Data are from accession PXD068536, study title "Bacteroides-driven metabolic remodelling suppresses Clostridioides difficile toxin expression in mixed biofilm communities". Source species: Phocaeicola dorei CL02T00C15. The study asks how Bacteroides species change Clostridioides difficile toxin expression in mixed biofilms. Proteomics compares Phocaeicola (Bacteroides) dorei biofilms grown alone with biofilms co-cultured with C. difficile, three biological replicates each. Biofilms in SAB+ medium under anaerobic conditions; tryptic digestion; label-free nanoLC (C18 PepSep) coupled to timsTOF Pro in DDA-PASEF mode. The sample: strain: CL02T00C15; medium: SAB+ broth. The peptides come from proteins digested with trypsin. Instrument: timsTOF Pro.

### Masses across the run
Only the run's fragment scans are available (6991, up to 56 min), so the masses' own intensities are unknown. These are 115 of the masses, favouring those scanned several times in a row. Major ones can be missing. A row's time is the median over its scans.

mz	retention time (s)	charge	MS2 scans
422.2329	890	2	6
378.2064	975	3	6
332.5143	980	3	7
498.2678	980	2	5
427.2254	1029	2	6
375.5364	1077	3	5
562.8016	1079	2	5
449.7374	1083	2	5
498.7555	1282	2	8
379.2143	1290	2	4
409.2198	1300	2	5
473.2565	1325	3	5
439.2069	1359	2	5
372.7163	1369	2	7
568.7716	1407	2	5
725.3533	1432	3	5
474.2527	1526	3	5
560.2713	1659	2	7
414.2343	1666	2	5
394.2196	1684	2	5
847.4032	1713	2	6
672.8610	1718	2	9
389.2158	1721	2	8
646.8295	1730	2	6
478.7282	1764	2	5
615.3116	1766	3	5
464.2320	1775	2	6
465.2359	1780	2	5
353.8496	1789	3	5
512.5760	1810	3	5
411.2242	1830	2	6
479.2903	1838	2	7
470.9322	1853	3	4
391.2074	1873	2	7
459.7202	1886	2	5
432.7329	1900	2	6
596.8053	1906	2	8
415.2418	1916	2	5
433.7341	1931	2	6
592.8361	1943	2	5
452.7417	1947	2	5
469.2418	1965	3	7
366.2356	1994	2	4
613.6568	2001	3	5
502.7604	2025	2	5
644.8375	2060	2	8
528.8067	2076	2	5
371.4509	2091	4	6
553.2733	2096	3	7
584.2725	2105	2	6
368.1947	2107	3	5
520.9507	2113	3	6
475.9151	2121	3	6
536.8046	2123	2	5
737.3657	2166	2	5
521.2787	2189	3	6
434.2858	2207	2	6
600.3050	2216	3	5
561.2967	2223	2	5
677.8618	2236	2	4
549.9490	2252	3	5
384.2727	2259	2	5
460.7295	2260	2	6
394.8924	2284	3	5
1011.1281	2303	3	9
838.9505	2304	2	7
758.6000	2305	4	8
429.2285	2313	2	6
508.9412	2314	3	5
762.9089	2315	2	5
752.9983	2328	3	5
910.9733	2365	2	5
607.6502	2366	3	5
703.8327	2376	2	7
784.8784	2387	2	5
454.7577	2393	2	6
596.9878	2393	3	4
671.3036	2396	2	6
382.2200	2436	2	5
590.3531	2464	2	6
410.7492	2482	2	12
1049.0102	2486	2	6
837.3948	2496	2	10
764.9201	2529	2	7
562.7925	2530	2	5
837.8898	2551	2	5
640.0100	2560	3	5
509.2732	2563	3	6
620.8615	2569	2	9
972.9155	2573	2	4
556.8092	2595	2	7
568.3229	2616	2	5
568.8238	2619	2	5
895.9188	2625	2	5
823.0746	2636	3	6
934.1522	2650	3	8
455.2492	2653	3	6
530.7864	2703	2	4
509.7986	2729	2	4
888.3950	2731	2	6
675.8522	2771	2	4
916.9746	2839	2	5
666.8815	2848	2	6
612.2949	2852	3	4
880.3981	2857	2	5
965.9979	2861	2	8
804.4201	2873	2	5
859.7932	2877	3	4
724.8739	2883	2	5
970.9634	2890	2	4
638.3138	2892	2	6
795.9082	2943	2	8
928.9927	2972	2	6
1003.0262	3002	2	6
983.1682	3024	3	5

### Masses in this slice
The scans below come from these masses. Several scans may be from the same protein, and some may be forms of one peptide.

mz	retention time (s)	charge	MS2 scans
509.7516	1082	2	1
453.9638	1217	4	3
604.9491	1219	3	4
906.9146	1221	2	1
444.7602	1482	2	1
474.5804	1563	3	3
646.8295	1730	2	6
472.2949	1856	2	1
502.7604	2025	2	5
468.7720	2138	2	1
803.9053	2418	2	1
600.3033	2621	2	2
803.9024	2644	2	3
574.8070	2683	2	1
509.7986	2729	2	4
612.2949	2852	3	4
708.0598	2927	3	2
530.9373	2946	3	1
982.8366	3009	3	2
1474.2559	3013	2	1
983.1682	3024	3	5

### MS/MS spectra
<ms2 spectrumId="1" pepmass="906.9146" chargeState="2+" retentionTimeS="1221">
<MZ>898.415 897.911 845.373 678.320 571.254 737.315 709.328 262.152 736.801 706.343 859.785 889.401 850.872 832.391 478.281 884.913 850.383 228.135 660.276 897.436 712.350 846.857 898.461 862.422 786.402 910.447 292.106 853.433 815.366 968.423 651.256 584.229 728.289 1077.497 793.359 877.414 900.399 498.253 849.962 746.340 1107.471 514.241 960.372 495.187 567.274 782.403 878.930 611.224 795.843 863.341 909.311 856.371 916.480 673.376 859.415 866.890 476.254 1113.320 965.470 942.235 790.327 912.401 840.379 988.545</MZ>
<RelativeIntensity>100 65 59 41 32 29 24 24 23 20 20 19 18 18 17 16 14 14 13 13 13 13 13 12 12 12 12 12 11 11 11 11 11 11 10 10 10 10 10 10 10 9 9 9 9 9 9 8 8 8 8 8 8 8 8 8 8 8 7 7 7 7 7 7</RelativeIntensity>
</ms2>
Explained peaks: 228.135 is b2, 262.152 is y2, 478.281 is b4, 514.241 is y4, 571.254 is y5, 728.289 is y12-NH3++, 736.801 is y12++, 793.359 is y13++, 845.373 is y7, 850.383 is y14++, 853.433 is b7, 897.911 is p-H2O++, 898.415 is p-NH3++, 1107.471 is y9
Assignment: INIHNNFDHHGHDSR
Reliability: 0.99
From: DUF4625 domain-containing protein (KSU80_09380, A0AB35C652)

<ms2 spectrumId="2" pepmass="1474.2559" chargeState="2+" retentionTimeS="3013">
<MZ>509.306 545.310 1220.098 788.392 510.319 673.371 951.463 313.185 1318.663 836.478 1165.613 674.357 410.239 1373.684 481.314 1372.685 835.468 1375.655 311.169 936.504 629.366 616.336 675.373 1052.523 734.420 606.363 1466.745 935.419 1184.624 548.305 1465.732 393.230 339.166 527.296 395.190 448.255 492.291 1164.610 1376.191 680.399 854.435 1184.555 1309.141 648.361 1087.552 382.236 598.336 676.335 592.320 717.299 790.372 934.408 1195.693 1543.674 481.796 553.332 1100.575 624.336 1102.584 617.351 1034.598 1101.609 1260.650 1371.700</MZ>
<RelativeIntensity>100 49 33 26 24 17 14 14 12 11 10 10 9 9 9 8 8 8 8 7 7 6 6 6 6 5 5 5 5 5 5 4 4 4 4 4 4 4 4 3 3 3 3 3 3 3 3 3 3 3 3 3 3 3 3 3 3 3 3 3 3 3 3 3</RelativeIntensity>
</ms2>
Explained peaks: 311.169 is internal VNP, 313.185 is b3, 410.239 is b4, 448.255 is y4, 481.314 is a5, 492.291 is b5-NH3, 509.306 is b5, 545.310 is y5, 606.363 is b6, 624.336 is internal PVPQTT, 673.371 is y7, 734.420 is b7, 835.468 is b8, 836.478 is b8 iso1, 936.504 is b9, 1164.610 is y11, 1165.613 is y11 iso1, 1184.624 is b11, 1260.650 is y24-NH3++, 1309.141 is y25-NH3++, 1466.745 is b14-H2O
Assignment: VVNPVPQTTFTGENGLQLTYNGAPMLGK picked at isotope +1
Reliability: 0.90
From: DUF4925 domain-containing protein (E1I98_18895, A0A1Y4PBX1)

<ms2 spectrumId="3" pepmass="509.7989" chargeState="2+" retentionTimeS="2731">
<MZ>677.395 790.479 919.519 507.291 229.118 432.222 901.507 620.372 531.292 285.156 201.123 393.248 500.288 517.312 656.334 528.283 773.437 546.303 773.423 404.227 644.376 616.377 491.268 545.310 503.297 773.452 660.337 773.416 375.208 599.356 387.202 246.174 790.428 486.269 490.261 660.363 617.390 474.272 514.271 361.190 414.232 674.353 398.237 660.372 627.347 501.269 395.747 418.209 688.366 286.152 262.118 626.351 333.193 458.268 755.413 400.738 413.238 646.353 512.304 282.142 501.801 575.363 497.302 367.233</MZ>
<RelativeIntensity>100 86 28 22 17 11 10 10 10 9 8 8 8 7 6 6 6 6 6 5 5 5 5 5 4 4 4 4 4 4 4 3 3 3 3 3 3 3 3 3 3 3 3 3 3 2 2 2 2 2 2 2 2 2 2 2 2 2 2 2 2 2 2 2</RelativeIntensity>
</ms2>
Explained peaks: 201.123 is a2, 229.118 is b2, 262.118 is internal NF, 285.156 is internal GLN, 393.248 is y3, 395.747 is y7++, 398.237 is internal IGLN, 413.238 is internal EIGL, 432.222 is internal GLNF, 474.272 is internal LNFV, 490.261 is y4-NH3, 507.291 is y4, 512.304 is b5, 620.372 is y5, 626.351 is b6, 660.372 is y6-NH3, 677.395 is y6, 755.413 is b7-H2O, 773.416 is b7, 773.452 is y7-NH3, 790.479 is y7, 901.507 is y8-H2O, 919.519 is y8
Assignment: VEIGLNFVK
Reliability: 0.99
From: DUF4925 domain-containing protein (E1I98_18895, A0A1Y4PBX1)

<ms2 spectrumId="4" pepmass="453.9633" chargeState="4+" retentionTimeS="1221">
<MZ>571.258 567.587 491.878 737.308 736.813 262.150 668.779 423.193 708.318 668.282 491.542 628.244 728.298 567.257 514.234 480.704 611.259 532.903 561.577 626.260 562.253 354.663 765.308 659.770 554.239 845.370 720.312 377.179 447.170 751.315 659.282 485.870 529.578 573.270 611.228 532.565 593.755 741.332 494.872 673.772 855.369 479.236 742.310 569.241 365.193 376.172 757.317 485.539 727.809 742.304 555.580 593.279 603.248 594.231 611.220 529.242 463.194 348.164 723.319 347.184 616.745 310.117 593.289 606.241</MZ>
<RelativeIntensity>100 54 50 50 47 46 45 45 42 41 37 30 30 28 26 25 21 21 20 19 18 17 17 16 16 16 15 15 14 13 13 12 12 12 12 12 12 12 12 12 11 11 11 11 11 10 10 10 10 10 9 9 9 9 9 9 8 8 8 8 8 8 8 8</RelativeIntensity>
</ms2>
The same neutral mass as scan 1, in a different charge state and at about the same time. Recurring here: that scan's y2, y4, y5, y7 and y12++.
Explained peaks: 262.150 is y2, 310.117 is internal GHD, 354.663 is y6++, 365.193 is internal NIH, 377.179 is y3, 423.193 is y7++, 447.170 is internal DHHG, 479.236 is internal NIHN, 480.704 is y8++, 491.542 is y12+++, 491.878 is y12+++ iso1, 514.234 is y4, 529.242 is y13+++, 529.578 is y13+++ iso1, 554.239 is y9++, 567.257 is y14+++, 567.587 is y14+++ iso1, 571.258 is y5, 611.259 is y10++, 659.282 is y11-H2O++, 659.770 is y11-NH3++, 668.282 is y11++, 668.779 is y11++ iso1, 708.318 is y6, 727.809 is y12-H2O++, 728.298 is y12-NH3++, 736.813 is y12++, 845.370 is y7
Assignment: INIHNNFDHHGHDSR
Reliability: 0.99
From: DUF4625 domain-containing protein (KSU80_09380, A0AB35C652)

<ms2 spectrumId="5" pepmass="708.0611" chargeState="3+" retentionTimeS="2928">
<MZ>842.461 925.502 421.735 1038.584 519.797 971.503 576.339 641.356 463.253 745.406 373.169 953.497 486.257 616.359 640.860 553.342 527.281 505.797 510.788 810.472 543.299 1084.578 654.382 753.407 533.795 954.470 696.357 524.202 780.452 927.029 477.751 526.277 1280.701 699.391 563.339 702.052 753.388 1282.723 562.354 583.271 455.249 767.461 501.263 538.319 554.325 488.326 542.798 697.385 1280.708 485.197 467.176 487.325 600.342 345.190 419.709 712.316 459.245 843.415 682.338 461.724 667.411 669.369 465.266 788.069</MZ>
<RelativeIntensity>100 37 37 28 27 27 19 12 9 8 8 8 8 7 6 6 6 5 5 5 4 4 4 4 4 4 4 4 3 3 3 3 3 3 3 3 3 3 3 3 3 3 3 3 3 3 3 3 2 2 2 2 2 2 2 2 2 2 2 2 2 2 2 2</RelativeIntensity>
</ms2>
Explained peaks: 373.169 is b4, 421.735 is y8++, 463.253 is b9++, 477.751 is y9-NH3++, 486.257 is y9++, 487.325 is y5, 501.263 is b5, 510.788 is b10-H2O++, 519.797 is b10++, 533.795 is y10-H2O++, 538.319 is internal PVIDL, 542.798 is y10++, 576.339 is b11++, 583.271 is internal PEEGAV, 616.359 is y6, 640.860 is b12++, 697.385 is b7, 702.052 is p-H2O+++, 745.406 is y7, 810.472 is b8, 842.461 is y8, 925.502 is b9, 953.497 is y9-H2O, 954.470 is y9-NH3, 971.503 is y9, 1038.584 is b10, 1084.578 is y10, 1280.708 is b12
Assignment: GDVTKPVIDLIEPEEGAVLK
Reliability: 0.99
From: DUF4625 domain-containing protein (KSU80_09380, A0AB35C652)

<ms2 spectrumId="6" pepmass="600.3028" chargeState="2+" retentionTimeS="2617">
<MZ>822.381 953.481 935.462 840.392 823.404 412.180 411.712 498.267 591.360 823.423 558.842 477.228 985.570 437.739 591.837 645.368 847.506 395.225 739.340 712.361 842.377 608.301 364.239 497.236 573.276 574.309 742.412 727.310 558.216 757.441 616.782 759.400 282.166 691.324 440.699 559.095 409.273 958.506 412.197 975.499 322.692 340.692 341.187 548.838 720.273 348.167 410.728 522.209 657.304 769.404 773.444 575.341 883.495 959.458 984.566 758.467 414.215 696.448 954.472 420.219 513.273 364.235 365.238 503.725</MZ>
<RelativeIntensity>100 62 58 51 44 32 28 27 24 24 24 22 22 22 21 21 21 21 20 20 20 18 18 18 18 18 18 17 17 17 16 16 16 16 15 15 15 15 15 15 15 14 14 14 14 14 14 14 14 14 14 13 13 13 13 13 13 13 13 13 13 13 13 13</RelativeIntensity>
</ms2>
Explained peaks: 364.235 is b3, 608.301 is b5, 739.340 is b6, 822.381 is b7-H2O, 840.392 is b7, 935.462 is b8-H2O, 953.481 is b8
Assignment: HLIDEMTIVE
Reliability: 0.95
From: Dipeptidyl-peptidase (KSU80_04830, A0AB35C4M2)

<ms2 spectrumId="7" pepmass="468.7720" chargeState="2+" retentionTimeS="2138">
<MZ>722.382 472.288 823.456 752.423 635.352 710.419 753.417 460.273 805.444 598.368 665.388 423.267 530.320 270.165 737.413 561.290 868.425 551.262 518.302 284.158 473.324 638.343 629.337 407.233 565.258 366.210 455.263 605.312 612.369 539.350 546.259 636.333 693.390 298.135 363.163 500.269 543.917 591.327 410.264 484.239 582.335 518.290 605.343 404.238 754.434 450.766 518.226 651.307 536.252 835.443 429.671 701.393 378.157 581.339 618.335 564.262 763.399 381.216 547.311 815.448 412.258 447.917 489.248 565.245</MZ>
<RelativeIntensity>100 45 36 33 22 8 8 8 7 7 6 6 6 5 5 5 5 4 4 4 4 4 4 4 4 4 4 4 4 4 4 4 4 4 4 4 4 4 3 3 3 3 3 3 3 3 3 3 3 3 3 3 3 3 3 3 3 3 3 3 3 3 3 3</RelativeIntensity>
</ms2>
Explained peaks: 423.267 is y3, 665.388 is y5, 752.423 is y6, 805.444 is y7-H2O, 823.456 is y7
Assignment: IASELYLK
Reliability: 0.70
From: Lysine--tRNA ligase (lysS, A0A5C6LA37), if the peptide is right

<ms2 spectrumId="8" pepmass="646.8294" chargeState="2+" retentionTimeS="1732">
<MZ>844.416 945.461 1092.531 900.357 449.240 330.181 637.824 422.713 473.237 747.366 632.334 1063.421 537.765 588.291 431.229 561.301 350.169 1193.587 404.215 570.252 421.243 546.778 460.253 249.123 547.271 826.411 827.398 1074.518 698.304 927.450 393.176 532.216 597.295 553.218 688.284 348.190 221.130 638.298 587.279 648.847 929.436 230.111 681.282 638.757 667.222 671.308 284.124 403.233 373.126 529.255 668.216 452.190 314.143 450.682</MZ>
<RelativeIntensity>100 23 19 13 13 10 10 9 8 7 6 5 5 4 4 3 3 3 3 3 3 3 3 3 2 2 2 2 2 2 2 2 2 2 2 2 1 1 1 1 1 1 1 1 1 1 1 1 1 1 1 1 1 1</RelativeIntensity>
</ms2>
Explained peaks: 221.130 is internal TF-CO, 249.123 is internal TF, 284.124 is internal PDA, 330.181 is b3-H2O, 348.190 is b3, 350.169 is internal TFT, 421.243 is a4, 422.713 is y8++, 431.229 is b4-H2O, 449.240 is b4, 460.253 is y4, 473.237 is y9++, 537.765 is y10-H2O++, 546.778 is y10++, 561.301 is y5, 570.252 is internal PDATNA, 588.291 is y11-H2O++, 597.295 is y11++, 632.334 is y6, 637.824 is p-H2O++, 747.366 is y7, 826.411 is y8-H2O, 827.398 is y8-NH3, 844.416 is y8, 927.450 is y9-H2O, 929.436 is b9-H2O, 945.461 is y9, 1074.518 is y10-H2O, 1092.531 is y10, 1193.587 is y11
Assignment: VTFTPDATNAQK
Reliability: 0.99
From: DUF4925 domain-containing protein (E1I98_18895, A0A1Y4PBX1)

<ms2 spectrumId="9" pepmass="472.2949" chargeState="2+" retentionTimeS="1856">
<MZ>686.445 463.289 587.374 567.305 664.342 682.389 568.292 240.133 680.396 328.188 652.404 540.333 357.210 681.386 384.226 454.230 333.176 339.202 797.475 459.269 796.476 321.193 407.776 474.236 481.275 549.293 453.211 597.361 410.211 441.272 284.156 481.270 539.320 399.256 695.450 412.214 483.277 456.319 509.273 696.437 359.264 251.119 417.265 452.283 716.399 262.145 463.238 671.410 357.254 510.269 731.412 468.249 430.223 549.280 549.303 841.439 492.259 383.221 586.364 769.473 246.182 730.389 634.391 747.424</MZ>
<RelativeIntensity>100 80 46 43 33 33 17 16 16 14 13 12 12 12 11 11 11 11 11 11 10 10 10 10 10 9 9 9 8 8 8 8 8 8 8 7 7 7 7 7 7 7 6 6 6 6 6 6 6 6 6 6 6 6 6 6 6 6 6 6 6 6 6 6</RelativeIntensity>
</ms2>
Explained peaks: 240.133 is b2-H2O, 246.182 is y2, 284.156 is b5-H2O++, 328.188 is internal VDL, 339.202 is b3-H2O, 357.210 is b3, 359.264 is y3, 399.256 is y7-NH3++, 407.776 is y7++, 441.272 is internal VDLL, 454.230 is b4-H2O, 463.289 is p-H2O++, 567.305 is b5-H2O, 568.292 is b5-NH3, 587.374 is y5, 680.396 is b6-H2O, 681.386 is b6-NH3, 686.445 is y6, 797.475 is b7
Assignment: EKVDLLVK
Reliability: 0.99
From: Nitroreductase family protein (DWW04_04780, A0A0K2HLE7)

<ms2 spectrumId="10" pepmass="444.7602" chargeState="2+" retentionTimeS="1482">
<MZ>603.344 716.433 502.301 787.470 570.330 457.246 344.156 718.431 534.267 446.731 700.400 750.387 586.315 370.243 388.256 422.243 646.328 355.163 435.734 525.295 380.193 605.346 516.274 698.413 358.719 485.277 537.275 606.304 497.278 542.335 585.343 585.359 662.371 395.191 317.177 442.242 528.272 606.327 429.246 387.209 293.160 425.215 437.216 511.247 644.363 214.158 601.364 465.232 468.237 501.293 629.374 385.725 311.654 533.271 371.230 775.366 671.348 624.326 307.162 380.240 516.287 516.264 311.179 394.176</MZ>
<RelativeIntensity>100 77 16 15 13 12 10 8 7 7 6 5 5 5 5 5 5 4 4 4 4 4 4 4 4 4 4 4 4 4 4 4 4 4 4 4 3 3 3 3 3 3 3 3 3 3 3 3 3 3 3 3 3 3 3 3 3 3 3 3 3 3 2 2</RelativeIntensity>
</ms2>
Explained peaks: 344.156 is internal TNQ, 358.719 is y6++, 371.230 is y3-NH3, 385.725 is y7-NH3++, 388.256 is y3, 485.277 is y4-NH3, 502.301 is y4, 585.343 is y5-H2O, 603.344 is y5, 716.433 is y6, 787.470 is y7
Assignment: TAITNQIK
Reliability: 0.99
From: DUF4476 domain-containing protein (CE91St7_41070, A0A076IUM6)

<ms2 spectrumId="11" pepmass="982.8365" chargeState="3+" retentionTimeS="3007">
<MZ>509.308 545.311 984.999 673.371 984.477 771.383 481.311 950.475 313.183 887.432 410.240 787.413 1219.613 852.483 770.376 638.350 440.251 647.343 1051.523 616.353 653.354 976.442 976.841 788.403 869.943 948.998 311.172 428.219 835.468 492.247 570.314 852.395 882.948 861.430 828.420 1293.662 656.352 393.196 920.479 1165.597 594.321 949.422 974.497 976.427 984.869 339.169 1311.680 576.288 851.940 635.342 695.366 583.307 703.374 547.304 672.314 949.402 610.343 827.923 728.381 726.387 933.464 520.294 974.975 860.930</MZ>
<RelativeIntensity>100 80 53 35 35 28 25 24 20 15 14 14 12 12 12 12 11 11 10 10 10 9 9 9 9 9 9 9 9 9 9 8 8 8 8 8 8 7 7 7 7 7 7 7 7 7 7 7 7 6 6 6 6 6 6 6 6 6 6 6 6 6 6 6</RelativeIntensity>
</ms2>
Explained peaks: 311.172 is internal VNP, 313.183 is b3, 410.240 is b4, 481.311 is a5, 492.247 is internal LTYN, 509.308 is b5, 545.311 is y5, 616.353 is y6, 673.371 is y7, 703.374 is y13++, 787.413 is y8, 835.468 is b8, 950.475 is y9, 976.841 is p-H2O+++, 1051.523 is y10, 1219.613 is y23++
Assignment: VVNPVPQTTFTGENGLQLTYNGAPMLGK
Reliability: 0.90
From: DUF4925 domain-containing protein (E1I98_18895, A0A1Y4PBX1)

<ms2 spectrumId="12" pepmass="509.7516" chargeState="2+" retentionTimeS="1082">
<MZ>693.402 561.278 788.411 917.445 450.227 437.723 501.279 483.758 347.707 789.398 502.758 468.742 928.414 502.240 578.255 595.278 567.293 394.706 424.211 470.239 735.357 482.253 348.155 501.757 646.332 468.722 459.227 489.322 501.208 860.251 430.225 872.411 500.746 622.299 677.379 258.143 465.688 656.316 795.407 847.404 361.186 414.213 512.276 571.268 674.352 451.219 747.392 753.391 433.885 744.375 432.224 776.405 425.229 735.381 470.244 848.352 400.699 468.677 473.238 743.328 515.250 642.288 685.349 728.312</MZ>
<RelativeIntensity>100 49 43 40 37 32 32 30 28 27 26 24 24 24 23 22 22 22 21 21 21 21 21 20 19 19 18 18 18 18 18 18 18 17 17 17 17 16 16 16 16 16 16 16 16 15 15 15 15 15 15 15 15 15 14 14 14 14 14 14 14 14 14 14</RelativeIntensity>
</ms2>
Explained peaks: 394.706 is y6++, 414.213 is internal IHY, 424.211 is y3, 450.227 is y7-H2O++, 459.227 is y7++, 500.746 is p-H2O++, 561.278 is y4, 578.255 is b5-NH3, 595.278 is b5, 674.352 is y5, 788.411 is y6, 917.445 is y7
Assignment: TENIHYNK
Reliability: 0.99
From: Nitroreductase family protein (DWW04_04780, A0A0K2HLE7)

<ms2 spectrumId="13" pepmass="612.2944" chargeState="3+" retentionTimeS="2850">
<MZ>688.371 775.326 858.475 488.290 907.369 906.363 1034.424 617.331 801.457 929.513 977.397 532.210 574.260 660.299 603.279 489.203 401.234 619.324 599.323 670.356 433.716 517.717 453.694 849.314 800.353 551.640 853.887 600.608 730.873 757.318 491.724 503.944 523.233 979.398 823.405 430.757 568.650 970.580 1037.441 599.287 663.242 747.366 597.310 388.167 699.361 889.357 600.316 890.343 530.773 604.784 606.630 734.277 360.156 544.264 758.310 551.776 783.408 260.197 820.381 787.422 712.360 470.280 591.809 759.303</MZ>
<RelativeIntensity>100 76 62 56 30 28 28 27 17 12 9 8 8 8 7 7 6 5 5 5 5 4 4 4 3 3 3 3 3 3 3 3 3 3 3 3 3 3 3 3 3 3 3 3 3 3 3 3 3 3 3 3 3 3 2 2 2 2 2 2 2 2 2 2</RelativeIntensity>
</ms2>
Explained peaks: 260.197 is y2, 360.156 is internal PDF, 388.167 is b7++, 401.234 is y7++, 453.694 is b8++, 470.280 is y4-H2O, 488.290 is y4, 489.203 is b9++, 517.717 is b10++, 530.773 is y10++, 574.260 is b11++, 599.323 is y5-H2O, 600.316 is y5-NH3, 603.279 is b5, 606.630 is p-NH3+++, 617.331 is y5, 660.299 is b6, 663.242 is internal PDFGDM, 670.356 is y6-H2O, 688.371 is y6, 757.318 is b7-H2O, 758.310 is b7-NH3, 775.326 is b7, 801.457 is y7, 853.887 is y16++, 858.475 is y8, 906.363 is b8, 907.369 is b8 iso1, 929.513 is y9, 977.397 is b9, 1034.424 is b10
Assignment: KDPDFGDMAGLAEPMLK
Reliability: 0.99
From: DUF4925 domain-containing protein (E1I98_18895, A0A1Y4PBX1)

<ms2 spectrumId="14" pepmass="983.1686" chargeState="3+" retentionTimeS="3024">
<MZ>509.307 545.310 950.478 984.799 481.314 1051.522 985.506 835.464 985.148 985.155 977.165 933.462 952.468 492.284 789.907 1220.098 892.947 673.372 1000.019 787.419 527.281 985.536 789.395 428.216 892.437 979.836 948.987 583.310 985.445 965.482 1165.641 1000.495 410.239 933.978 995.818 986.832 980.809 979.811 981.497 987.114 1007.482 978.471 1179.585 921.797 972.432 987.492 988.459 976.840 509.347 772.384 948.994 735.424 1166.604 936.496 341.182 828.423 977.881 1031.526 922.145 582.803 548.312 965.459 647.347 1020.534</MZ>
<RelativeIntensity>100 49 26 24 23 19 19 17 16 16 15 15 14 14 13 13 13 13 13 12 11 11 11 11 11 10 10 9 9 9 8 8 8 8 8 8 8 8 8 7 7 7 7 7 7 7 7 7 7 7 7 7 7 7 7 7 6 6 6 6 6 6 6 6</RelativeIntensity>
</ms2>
Relative to scan 11, the neutral mass is about 1.00 Da heavier. Recurring here: scan 11's b4, b5, b8, y5, y7, y8, y9 and y10. Shifted by that mass, divided by the ion's charge: scan 11's y23++ to 1220.098.
Explained peaks: 410.239 is b4, 428.216 is internal PQTT, 481.314 is a5, 492.284 is b5-NH3, 509.307 is b5, 545.310 is y5, 582.803 is y11++, 673.372 is y7, 787.419 is y8, 789.395 is y15++, 835.464 is b8, 933.462 is y9-NH3, 950.478 is y9, 977.165 is p-H2O+++, 1051.522 is y10, 1166.604 is b11-H2O, 1220.098 is y23++
Assignment: VVNPVPQTTFTGEN(+0.98)GLQLTYNGAPMLGK
Reliability: 0.85
From: DUF4925 domain-containing protein (E1I98_18895, A0A1Y4PBX1)

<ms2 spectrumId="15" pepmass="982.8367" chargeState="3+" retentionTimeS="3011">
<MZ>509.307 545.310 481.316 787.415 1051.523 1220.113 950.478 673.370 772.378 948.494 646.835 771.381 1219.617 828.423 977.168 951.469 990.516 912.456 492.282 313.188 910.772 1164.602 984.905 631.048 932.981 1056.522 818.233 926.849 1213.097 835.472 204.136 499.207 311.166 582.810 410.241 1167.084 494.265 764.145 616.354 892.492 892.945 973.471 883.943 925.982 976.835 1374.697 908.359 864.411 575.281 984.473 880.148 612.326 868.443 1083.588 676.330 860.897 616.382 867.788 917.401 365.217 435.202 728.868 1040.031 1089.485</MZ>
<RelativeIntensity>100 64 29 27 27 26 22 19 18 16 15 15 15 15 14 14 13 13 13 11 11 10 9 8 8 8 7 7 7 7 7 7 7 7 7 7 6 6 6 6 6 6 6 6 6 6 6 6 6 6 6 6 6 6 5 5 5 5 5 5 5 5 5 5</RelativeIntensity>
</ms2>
The same precursor as scan 11 and at about the same time. The peaks in common include that scan's b8, y5, y6, y7, y8, y9, y10 and y23++.
Explained peaks: 204.136 is y2, 313.188 is b3, 410.241 is b4, 481.316 is a5, 492.282 is b5-NH3, 509.307 is b5, 545.310 is y5, 575.281 is internal PQTTF, 582.810 is y11++, 616.354 is y6, 646.835 is y12++, 673.370 is y7, 676.330 is internal PQTTFT, 787.415 is y8, 835.472 is b8, 950.478 is y9, 976.835 is p-H2O+++, 977.168 is p-NH3+++, 1051.523 is y10, 1056.522 is y20++, 1083.588 is b10, 1164.602 is y11, 1219.617 is y23++, 1220.113 is y23++ iso1, 1374.697 is y26++
Assignment: VVNPVPQTTFTGENGLQLTYNGAPMLGK
Reliability: 0.99
From: DUF4925 domain-containing protein (E1I98_18895, A0A1Y4PBX1)

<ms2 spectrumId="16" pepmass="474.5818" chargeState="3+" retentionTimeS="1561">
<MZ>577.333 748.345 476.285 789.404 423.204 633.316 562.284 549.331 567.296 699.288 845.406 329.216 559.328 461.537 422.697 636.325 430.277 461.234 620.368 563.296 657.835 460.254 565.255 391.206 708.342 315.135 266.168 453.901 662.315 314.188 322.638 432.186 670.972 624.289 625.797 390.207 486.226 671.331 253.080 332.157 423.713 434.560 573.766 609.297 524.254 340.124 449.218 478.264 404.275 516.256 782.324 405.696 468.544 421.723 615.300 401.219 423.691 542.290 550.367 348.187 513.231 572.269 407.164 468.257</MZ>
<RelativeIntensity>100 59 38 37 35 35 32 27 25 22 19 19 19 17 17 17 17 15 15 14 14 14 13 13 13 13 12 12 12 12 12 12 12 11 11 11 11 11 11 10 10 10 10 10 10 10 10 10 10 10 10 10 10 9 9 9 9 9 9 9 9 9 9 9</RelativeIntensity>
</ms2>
Explained peaks: 329.216 is b3, 421.723 is b8-H2O++, 423.204 is y8++, 461.234 is y4, 476.285 is b4, 559.328 is b5-H2O, 562.284 is y5, 577.333 is b5, 615.300 is y6-H2O, 633.316 is y6, 748.345 is y7, 789.404 is b7, 845.406 is y8
Assignment: KVTFTPDATN(+0.98)AQK
Reliability: 0.70
Next best: KVTFTPDATNAQ(+0.98)K (prob. 0.25)
Positional isomers that this scan does not fully resolve.
From: DUF4925 domain-containing protein (E1I98_18895, A0A1Y4PBX1)

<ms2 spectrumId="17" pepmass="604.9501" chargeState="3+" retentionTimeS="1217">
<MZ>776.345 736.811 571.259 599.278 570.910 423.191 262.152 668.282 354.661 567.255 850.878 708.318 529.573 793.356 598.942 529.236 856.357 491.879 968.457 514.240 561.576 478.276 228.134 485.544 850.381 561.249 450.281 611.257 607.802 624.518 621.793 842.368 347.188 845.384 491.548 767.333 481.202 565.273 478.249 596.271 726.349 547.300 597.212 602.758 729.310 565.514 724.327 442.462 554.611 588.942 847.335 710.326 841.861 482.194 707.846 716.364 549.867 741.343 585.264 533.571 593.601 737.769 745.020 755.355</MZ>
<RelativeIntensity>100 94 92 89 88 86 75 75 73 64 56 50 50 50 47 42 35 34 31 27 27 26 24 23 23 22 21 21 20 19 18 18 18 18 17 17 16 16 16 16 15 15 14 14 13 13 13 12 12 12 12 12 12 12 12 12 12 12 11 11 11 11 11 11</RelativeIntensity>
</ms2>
The same neutral mass as scan 4, at another charge and at about the same time. Shared peaks include that scan's y7, y7++, y10++, y11++, y12++, y12+++, y13+++ and y14+++.
Explained peaks: 228.134 is b2, 262.152 is y2, 354.661 is y6++, 423.191 is y7++, 450.281 is a4, 478.276 is b4, 491.548 is y12+++, 514.240 is y4, 529.236 is y13+++, 529.573 is y13+++ iso1, 567.255 is y14+++, 571.259 is y5, 598.942 is p-H2O+++, 599.278 is p-NH3+++, 611.257 is y10++, 621.793 is b10++, 668.282 is y11++, 708.318 is y6, 710.326 is b12-NH3++, 736.811 is y12++, 767.333 is b13-H2O++, 776.345 is b13++, 793.356 is y13++, 841.861 is y14-NH3++, 842.368 is y14-NH3++ iso1, 845.384 is y7, 850.381 is y14++, 968.457 is b8
Assignment: INIHNNFDHHGHDSR
Reliability: 0.99
From: DUF4625 domain-containing protein (KSU80_09380, A0AB35C652)

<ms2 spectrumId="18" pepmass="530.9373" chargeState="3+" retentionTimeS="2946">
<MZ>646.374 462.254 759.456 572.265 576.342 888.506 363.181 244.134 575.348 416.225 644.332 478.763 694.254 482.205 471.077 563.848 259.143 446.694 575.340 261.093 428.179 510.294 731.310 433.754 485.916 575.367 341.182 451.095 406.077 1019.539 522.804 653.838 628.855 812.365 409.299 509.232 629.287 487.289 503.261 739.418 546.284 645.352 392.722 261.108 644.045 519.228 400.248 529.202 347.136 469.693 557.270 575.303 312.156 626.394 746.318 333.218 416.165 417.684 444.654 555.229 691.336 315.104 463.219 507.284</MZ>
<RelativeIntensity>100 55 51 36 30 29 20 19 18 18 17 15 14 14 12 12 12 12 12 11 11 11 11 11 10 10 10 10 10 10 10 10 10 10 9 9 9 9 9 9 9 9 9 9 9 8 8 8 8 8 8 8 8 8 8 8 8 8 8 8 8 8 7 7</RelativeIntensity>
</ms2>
Explained peaks: 462.254 is y4, 572.265 is b7, 575.340 is y5, 644.332 is y13-H2O++, 646.374 is y6, 759.456 is y7, 888.506 is y8, 1019.539 is y9
Assignment: GEVSAGAMELALSEVK
Reliability: 0.90
From: DUF4925 domain-containing protein (E1I98_18895, A0A1Y4PBX1)

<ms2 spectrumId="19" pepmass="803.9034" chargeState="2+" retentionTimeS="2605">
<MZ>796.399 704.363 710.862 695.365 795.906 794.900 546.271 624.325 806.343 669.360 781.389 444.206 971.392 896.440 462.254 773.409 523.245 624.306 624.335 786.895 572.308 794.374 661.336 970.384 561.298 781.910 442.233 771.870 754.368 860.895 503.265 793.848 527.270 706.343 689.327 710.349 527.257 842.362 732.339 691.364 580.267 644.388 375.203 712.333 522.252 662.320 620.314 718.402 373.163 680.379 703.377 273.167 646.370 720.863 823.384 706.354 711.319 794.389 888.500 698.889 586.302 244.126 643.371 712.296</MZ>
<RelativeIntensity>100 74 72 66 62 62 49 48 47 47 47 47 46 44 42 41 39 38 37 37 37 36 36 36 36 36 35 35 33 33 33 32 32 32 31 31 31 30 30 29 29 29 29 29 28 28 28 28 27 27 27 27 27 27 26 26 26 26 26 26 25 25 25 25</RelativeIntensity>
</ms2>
Compared with scan 18, the neutral mass is about 16.00 Da heavier. The peaks in common include that scan's y4, y6 and y8.
Explained peaks: 373.163 is b4, 444.206 is b5, 462.254 is y4, 646.370 is y6, 661.336 is y13++, 710.862 is y14++, 794.900 is p-H2O++, 888.500 is y8
Assignment: GEVSAGAM(+15.99)ELALSEVK
Reliability: 0.90
From: DUF4925 domain-containing protein (E1I98_18895, A0A1Y4PBX1)

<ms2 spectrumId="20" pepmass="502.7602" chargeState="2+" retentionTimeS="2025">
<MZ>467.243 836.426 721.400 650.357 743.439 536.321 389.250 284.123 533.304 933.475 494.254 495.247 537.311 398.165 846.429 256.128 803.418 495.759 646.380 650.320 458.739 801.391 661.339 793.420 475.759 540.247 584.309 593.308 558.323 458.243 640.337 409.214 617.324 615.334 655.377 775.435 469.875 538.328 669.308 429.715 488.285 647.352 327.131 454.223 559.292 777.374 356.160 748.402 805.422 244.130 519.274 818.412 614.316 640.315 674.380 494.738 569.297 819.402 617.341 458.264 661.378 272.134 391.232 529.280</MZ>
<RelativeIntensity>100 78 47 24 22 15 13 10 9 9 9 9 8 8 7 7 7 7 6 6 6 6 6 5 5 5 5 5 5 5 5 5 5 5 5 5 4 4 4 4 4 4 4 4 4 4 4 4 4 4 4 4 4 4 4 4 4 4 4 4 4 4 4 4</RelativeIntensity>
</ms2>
Explained peaks: 256.128 is a3, 284.123 is b3, 389.250 is y3, 398.165 is internal PDAN, 458.243 is y8-H2O++, 467.243 is y8++, 494.254 is p-NH3++, 536.321 is y4, 650.357 is y5, 721.400 is y6, 818.412 is y7-H2O, 819.402 is y7-NH3, 836.426 is y7, 933.475 is y8
Assignment: APDANFTIR
Reliability: 0.99
From: Dipeptidyl-peptidase (KSU80_04830, A0AB35C4M2)

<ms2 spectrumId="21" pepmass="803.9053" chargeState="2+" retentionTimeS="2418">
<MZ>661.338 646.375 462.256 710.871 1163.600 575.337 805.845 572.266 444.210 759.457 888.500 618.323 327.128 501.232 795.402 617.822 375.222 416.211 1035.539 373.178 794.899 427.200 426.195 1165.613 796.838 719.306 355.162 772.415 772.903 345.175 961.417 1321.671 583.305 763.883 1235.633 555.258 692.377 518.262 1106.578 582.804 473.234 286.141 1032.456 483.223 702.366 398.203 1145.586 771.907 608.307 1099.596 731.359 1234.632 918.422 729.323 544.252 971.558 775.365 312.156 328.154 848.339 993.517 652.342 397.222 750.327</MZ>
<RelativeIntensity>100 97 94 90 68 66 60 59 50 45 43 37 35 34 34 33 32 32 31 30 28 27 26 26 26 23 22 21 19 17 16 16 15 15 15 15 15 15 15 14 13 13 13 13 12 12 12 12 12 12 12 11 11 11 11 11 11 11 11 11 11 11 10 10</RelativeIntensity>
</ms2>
The same precursor as scan 19, but 3 min earlier. Recurring here: that scan's b5, y4, y6, y8, y13++ and y14++.
Explained peaks: 286.141 is b3, 345.175 is a4, 355.162 is b4-H2O, 373.178 is b4, 375.222 is y3, 426.195 is b5-H2O, 444.210 is b5, 462.256 is y4, 473.234 is a6, 483.223 is b6-H2O, 501.232 is b6, 572.266 is b7, 575.337 is y5, 617.822 is y12++, 618.323 is y12++ iso1, 646.375 is y6, 652.342 is y13-H2O++, 661.338 is y13++, 702.366 is y14-NH3++, 710.871 is y14++, 719.306 is b8, 759.457 is y7, 771.907 is p-CH4SO++, 772.415 is p-CH4SO++ iso1, 794.899 is p-H2O++, 795.402 is p-NH3++, 848.339 is b9, 888.500 is y8, 961.417 is b10, 1032.456 is b11, 1035.539 is y9, 1099.596 is y11-CH4SO, 1106.578 is y10, 1145.586 is y11-H2O, 1163.600 is y11, 1234.632 is y12, 1235.633 is y12 iso1, 1321.671 is y13
Assignment: GEVSAGAM(+15.99)ELALSEVK
Reliability: 0.99
From: DUF4925 domain-containing protein (E1I98_18895, A0A1Y4PBX1)

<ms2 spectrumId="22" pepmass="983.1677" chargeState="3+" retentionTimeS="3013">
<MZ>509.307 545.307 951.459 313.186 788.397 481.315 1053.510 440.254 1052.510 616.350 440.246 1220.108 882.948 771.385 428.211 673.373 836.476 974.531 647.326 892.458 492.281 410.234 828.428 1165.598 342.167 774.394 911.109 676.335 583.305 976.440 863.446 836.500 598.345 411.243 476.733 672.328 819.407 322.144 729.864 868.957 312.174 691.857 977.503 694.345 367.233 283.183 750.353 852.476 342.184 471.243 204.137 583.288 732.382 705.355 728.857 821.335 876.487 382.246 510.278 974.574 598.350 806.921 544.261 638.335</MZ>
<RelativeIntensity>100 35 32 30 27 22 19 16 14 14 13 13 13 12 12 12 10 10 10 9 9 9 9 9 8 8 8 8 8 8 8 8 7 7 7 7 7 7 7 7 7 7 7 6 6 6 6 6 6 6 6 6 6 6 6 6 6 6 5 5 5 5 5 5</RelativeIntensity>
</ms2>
Explained peaks: 204.137 is y2, 313.186 is b3, 342.184 is internal PML, 382.246 is a4, 410.234 is b4, 428.211 is internal PQTT, 481.315 is a5, 492.281 is b5-NH3, 509.307 is b5, 545.307 is y5, 616.350 is y6, 638.335 is y12-NH3++, 673.373 is y7
Assignment: VVNPVPQTTFTGENGLQLTYNGAPMLGK picked at isotope +1
Reliability: 0.90
From: DUF4925 domain-containing protein (E1I98_18895, A0A1Y4PBX1)

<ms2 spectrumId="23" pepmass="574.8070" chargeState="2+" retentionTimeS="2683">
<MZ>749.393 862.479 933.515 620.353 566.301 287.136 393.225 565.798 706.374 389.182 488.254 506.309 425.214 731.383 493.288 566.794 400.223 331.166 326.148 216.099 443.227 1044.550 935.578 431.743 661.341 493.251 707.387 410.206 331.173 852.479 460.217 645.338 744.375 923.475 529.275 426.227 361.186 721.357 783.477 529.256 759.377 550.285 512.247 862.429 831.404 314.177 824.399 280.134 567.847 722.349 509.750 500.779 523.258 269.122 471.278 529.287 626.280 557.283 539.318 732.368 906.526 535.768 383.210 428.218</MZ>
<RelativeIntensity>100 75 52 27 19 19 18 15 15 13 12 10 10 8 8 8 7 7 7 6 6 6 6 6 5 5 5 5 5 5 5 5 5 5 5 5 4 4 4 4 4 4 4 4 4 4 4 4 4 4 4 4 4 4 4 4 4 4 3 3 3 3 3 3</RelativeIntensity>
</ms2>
Explained peaks: 216.099 is b2, 269.122 is b3-H2O, 287.136 is b3, 393.225 is y3, 400.223 is b4, 431.743 is y7++, 506.309 is y4, 529.256 is b5, 565.798 is p-H2O++, 566.301 is p-NH3++, 620.353 is y5, 626.280 is b6-NH3, 731.383 is y6-H2O, 732.368 is y6-NH3, 749.393 is y6, 862.479 is y7, 933.515 is y8
Assignment: NTAIENIFAR
Reliability: 0.99
From: Nitroreductase family protein (DWW04_04780, A0A0K2HLE7)

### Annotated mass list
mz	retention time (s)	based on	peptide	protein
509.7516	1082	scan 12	TENIHYNK	Nitroreductase family protein (A0A0K2HLE7)
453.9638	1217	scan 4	INIHNNFDHHGHDSR	DUF4625 domain-containing protein (A0AB35C652)
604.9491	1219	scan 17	INIHNNFDHHGHDSR	DUF4625 domain-containing protein (A0AB35C652)
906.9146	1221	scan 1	INIHNNFDHHGHDSR	DUF4625 domain-containing protein (A0AB35C652)
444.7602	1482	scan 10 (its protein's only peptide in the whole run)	TAITNQIK	DUF4476 domain-containing protein (A0A076IUM6) (rests on one peptide)
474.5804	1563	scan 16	KVTFTPDATN(+0.98)AQK (site uncertain)	DUF4925 domain-containing protein (A0A1Y4PBX1)
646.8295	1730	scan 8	VTFTPDATNAQK	DUF4925 domain-containing protein (A0A1Y4PBX1)
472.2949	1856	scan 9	EKVDLLVK	Nitroreductase family protein (A0A0K2HLE7)
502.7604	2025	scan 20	APDANFTIR	Dipeptidyl-peptidase (A0AB35C4M2)
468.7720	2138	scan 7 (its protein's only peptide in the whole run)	IASELYLK (uncertain)	lysS, if the peptide is right (rests on one peptide)
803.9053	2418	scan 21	GEVSAGAM(+15.99)ELALSEVK	DUF4925 domain-containing protein (A0A1Y4PBX1)
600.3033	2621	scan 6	HLIDEMTIVE	Dipeptidyl-peptidase (A0AB35C4M2)
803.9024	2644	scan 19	GEVSAGAM(+15.99)ELALSEVK	DUF4925 domain-containing protein (A0A1Y4PBX1)
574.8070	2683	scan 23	NTAIENIFAR	Nitroreductase family protein (A0A0K2HLE7)
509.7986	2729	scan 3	VEIGLNFVK	DUF4925 domain-containing protein (A0A1Y4PBX1)
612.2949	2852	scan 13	KDPDFGDMAGLAEPMLK	DUF4925 domain-containing protein (A0A1Y4PBX1)
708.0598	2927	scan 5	GDVTKPVIDLIEPEEGAVLK	DUF4625 domain-containing protein (A0AB35C652)
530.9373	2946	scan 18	GEVSAGAMELALSEVK	DUF4925 domain-containing protein (A0A1Y4PBX1)
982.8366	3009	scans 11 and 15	VVNPVPQTTFTGENGLQLTYNGAPMLGK	DUF4925 domain-containing protein (A0A1Y4PBX1)
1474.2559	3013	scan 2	VVNPVPQTTFTGENGLQLTYNGAPMLGK picked at isotope +1	DUF4925 domain-containing protein (A0A1Y4PBX1)
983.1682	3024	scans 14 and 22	VVNPVPQTTFTGENGLQLTYNGAPMLGK picked at isotope +1	DUF4925 domain-containing protein (A0A1Y4PBX1)

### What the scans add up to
- Scans 1, 4, 5 and 17: 2 peptides of DUF4625 domain-containing protein (KSU80_09380, A0AB35C652). These scans cover residues 29-48 and 72-86 of its 164 residues.
- Scans 2, 3, 8, 11, 13, 14, 15, 16, 18, 19, 21 and 22: 6 peptides of DUF4925 domain-containing protein (E1I98_18895, A0A1Y4PBX1). These scans cover residues 29-69, 141-156, 364-380 and 392-400 of its 400 residues.
- Scans 6 and 20: 2 peptides of Dipeptidyl-peptidase (KSU80_04830, A0AB35C4M2). These scans cover residues 571-579 and 712-721 of its 721 residues.
- Scans 9, 12 and 23: 3 peptides of Nitroreductase family protein (DWW04_04780, A0A0K2HLE7). These scans cover residues 38-47, 61-68 and 201-208 of its 209 residues.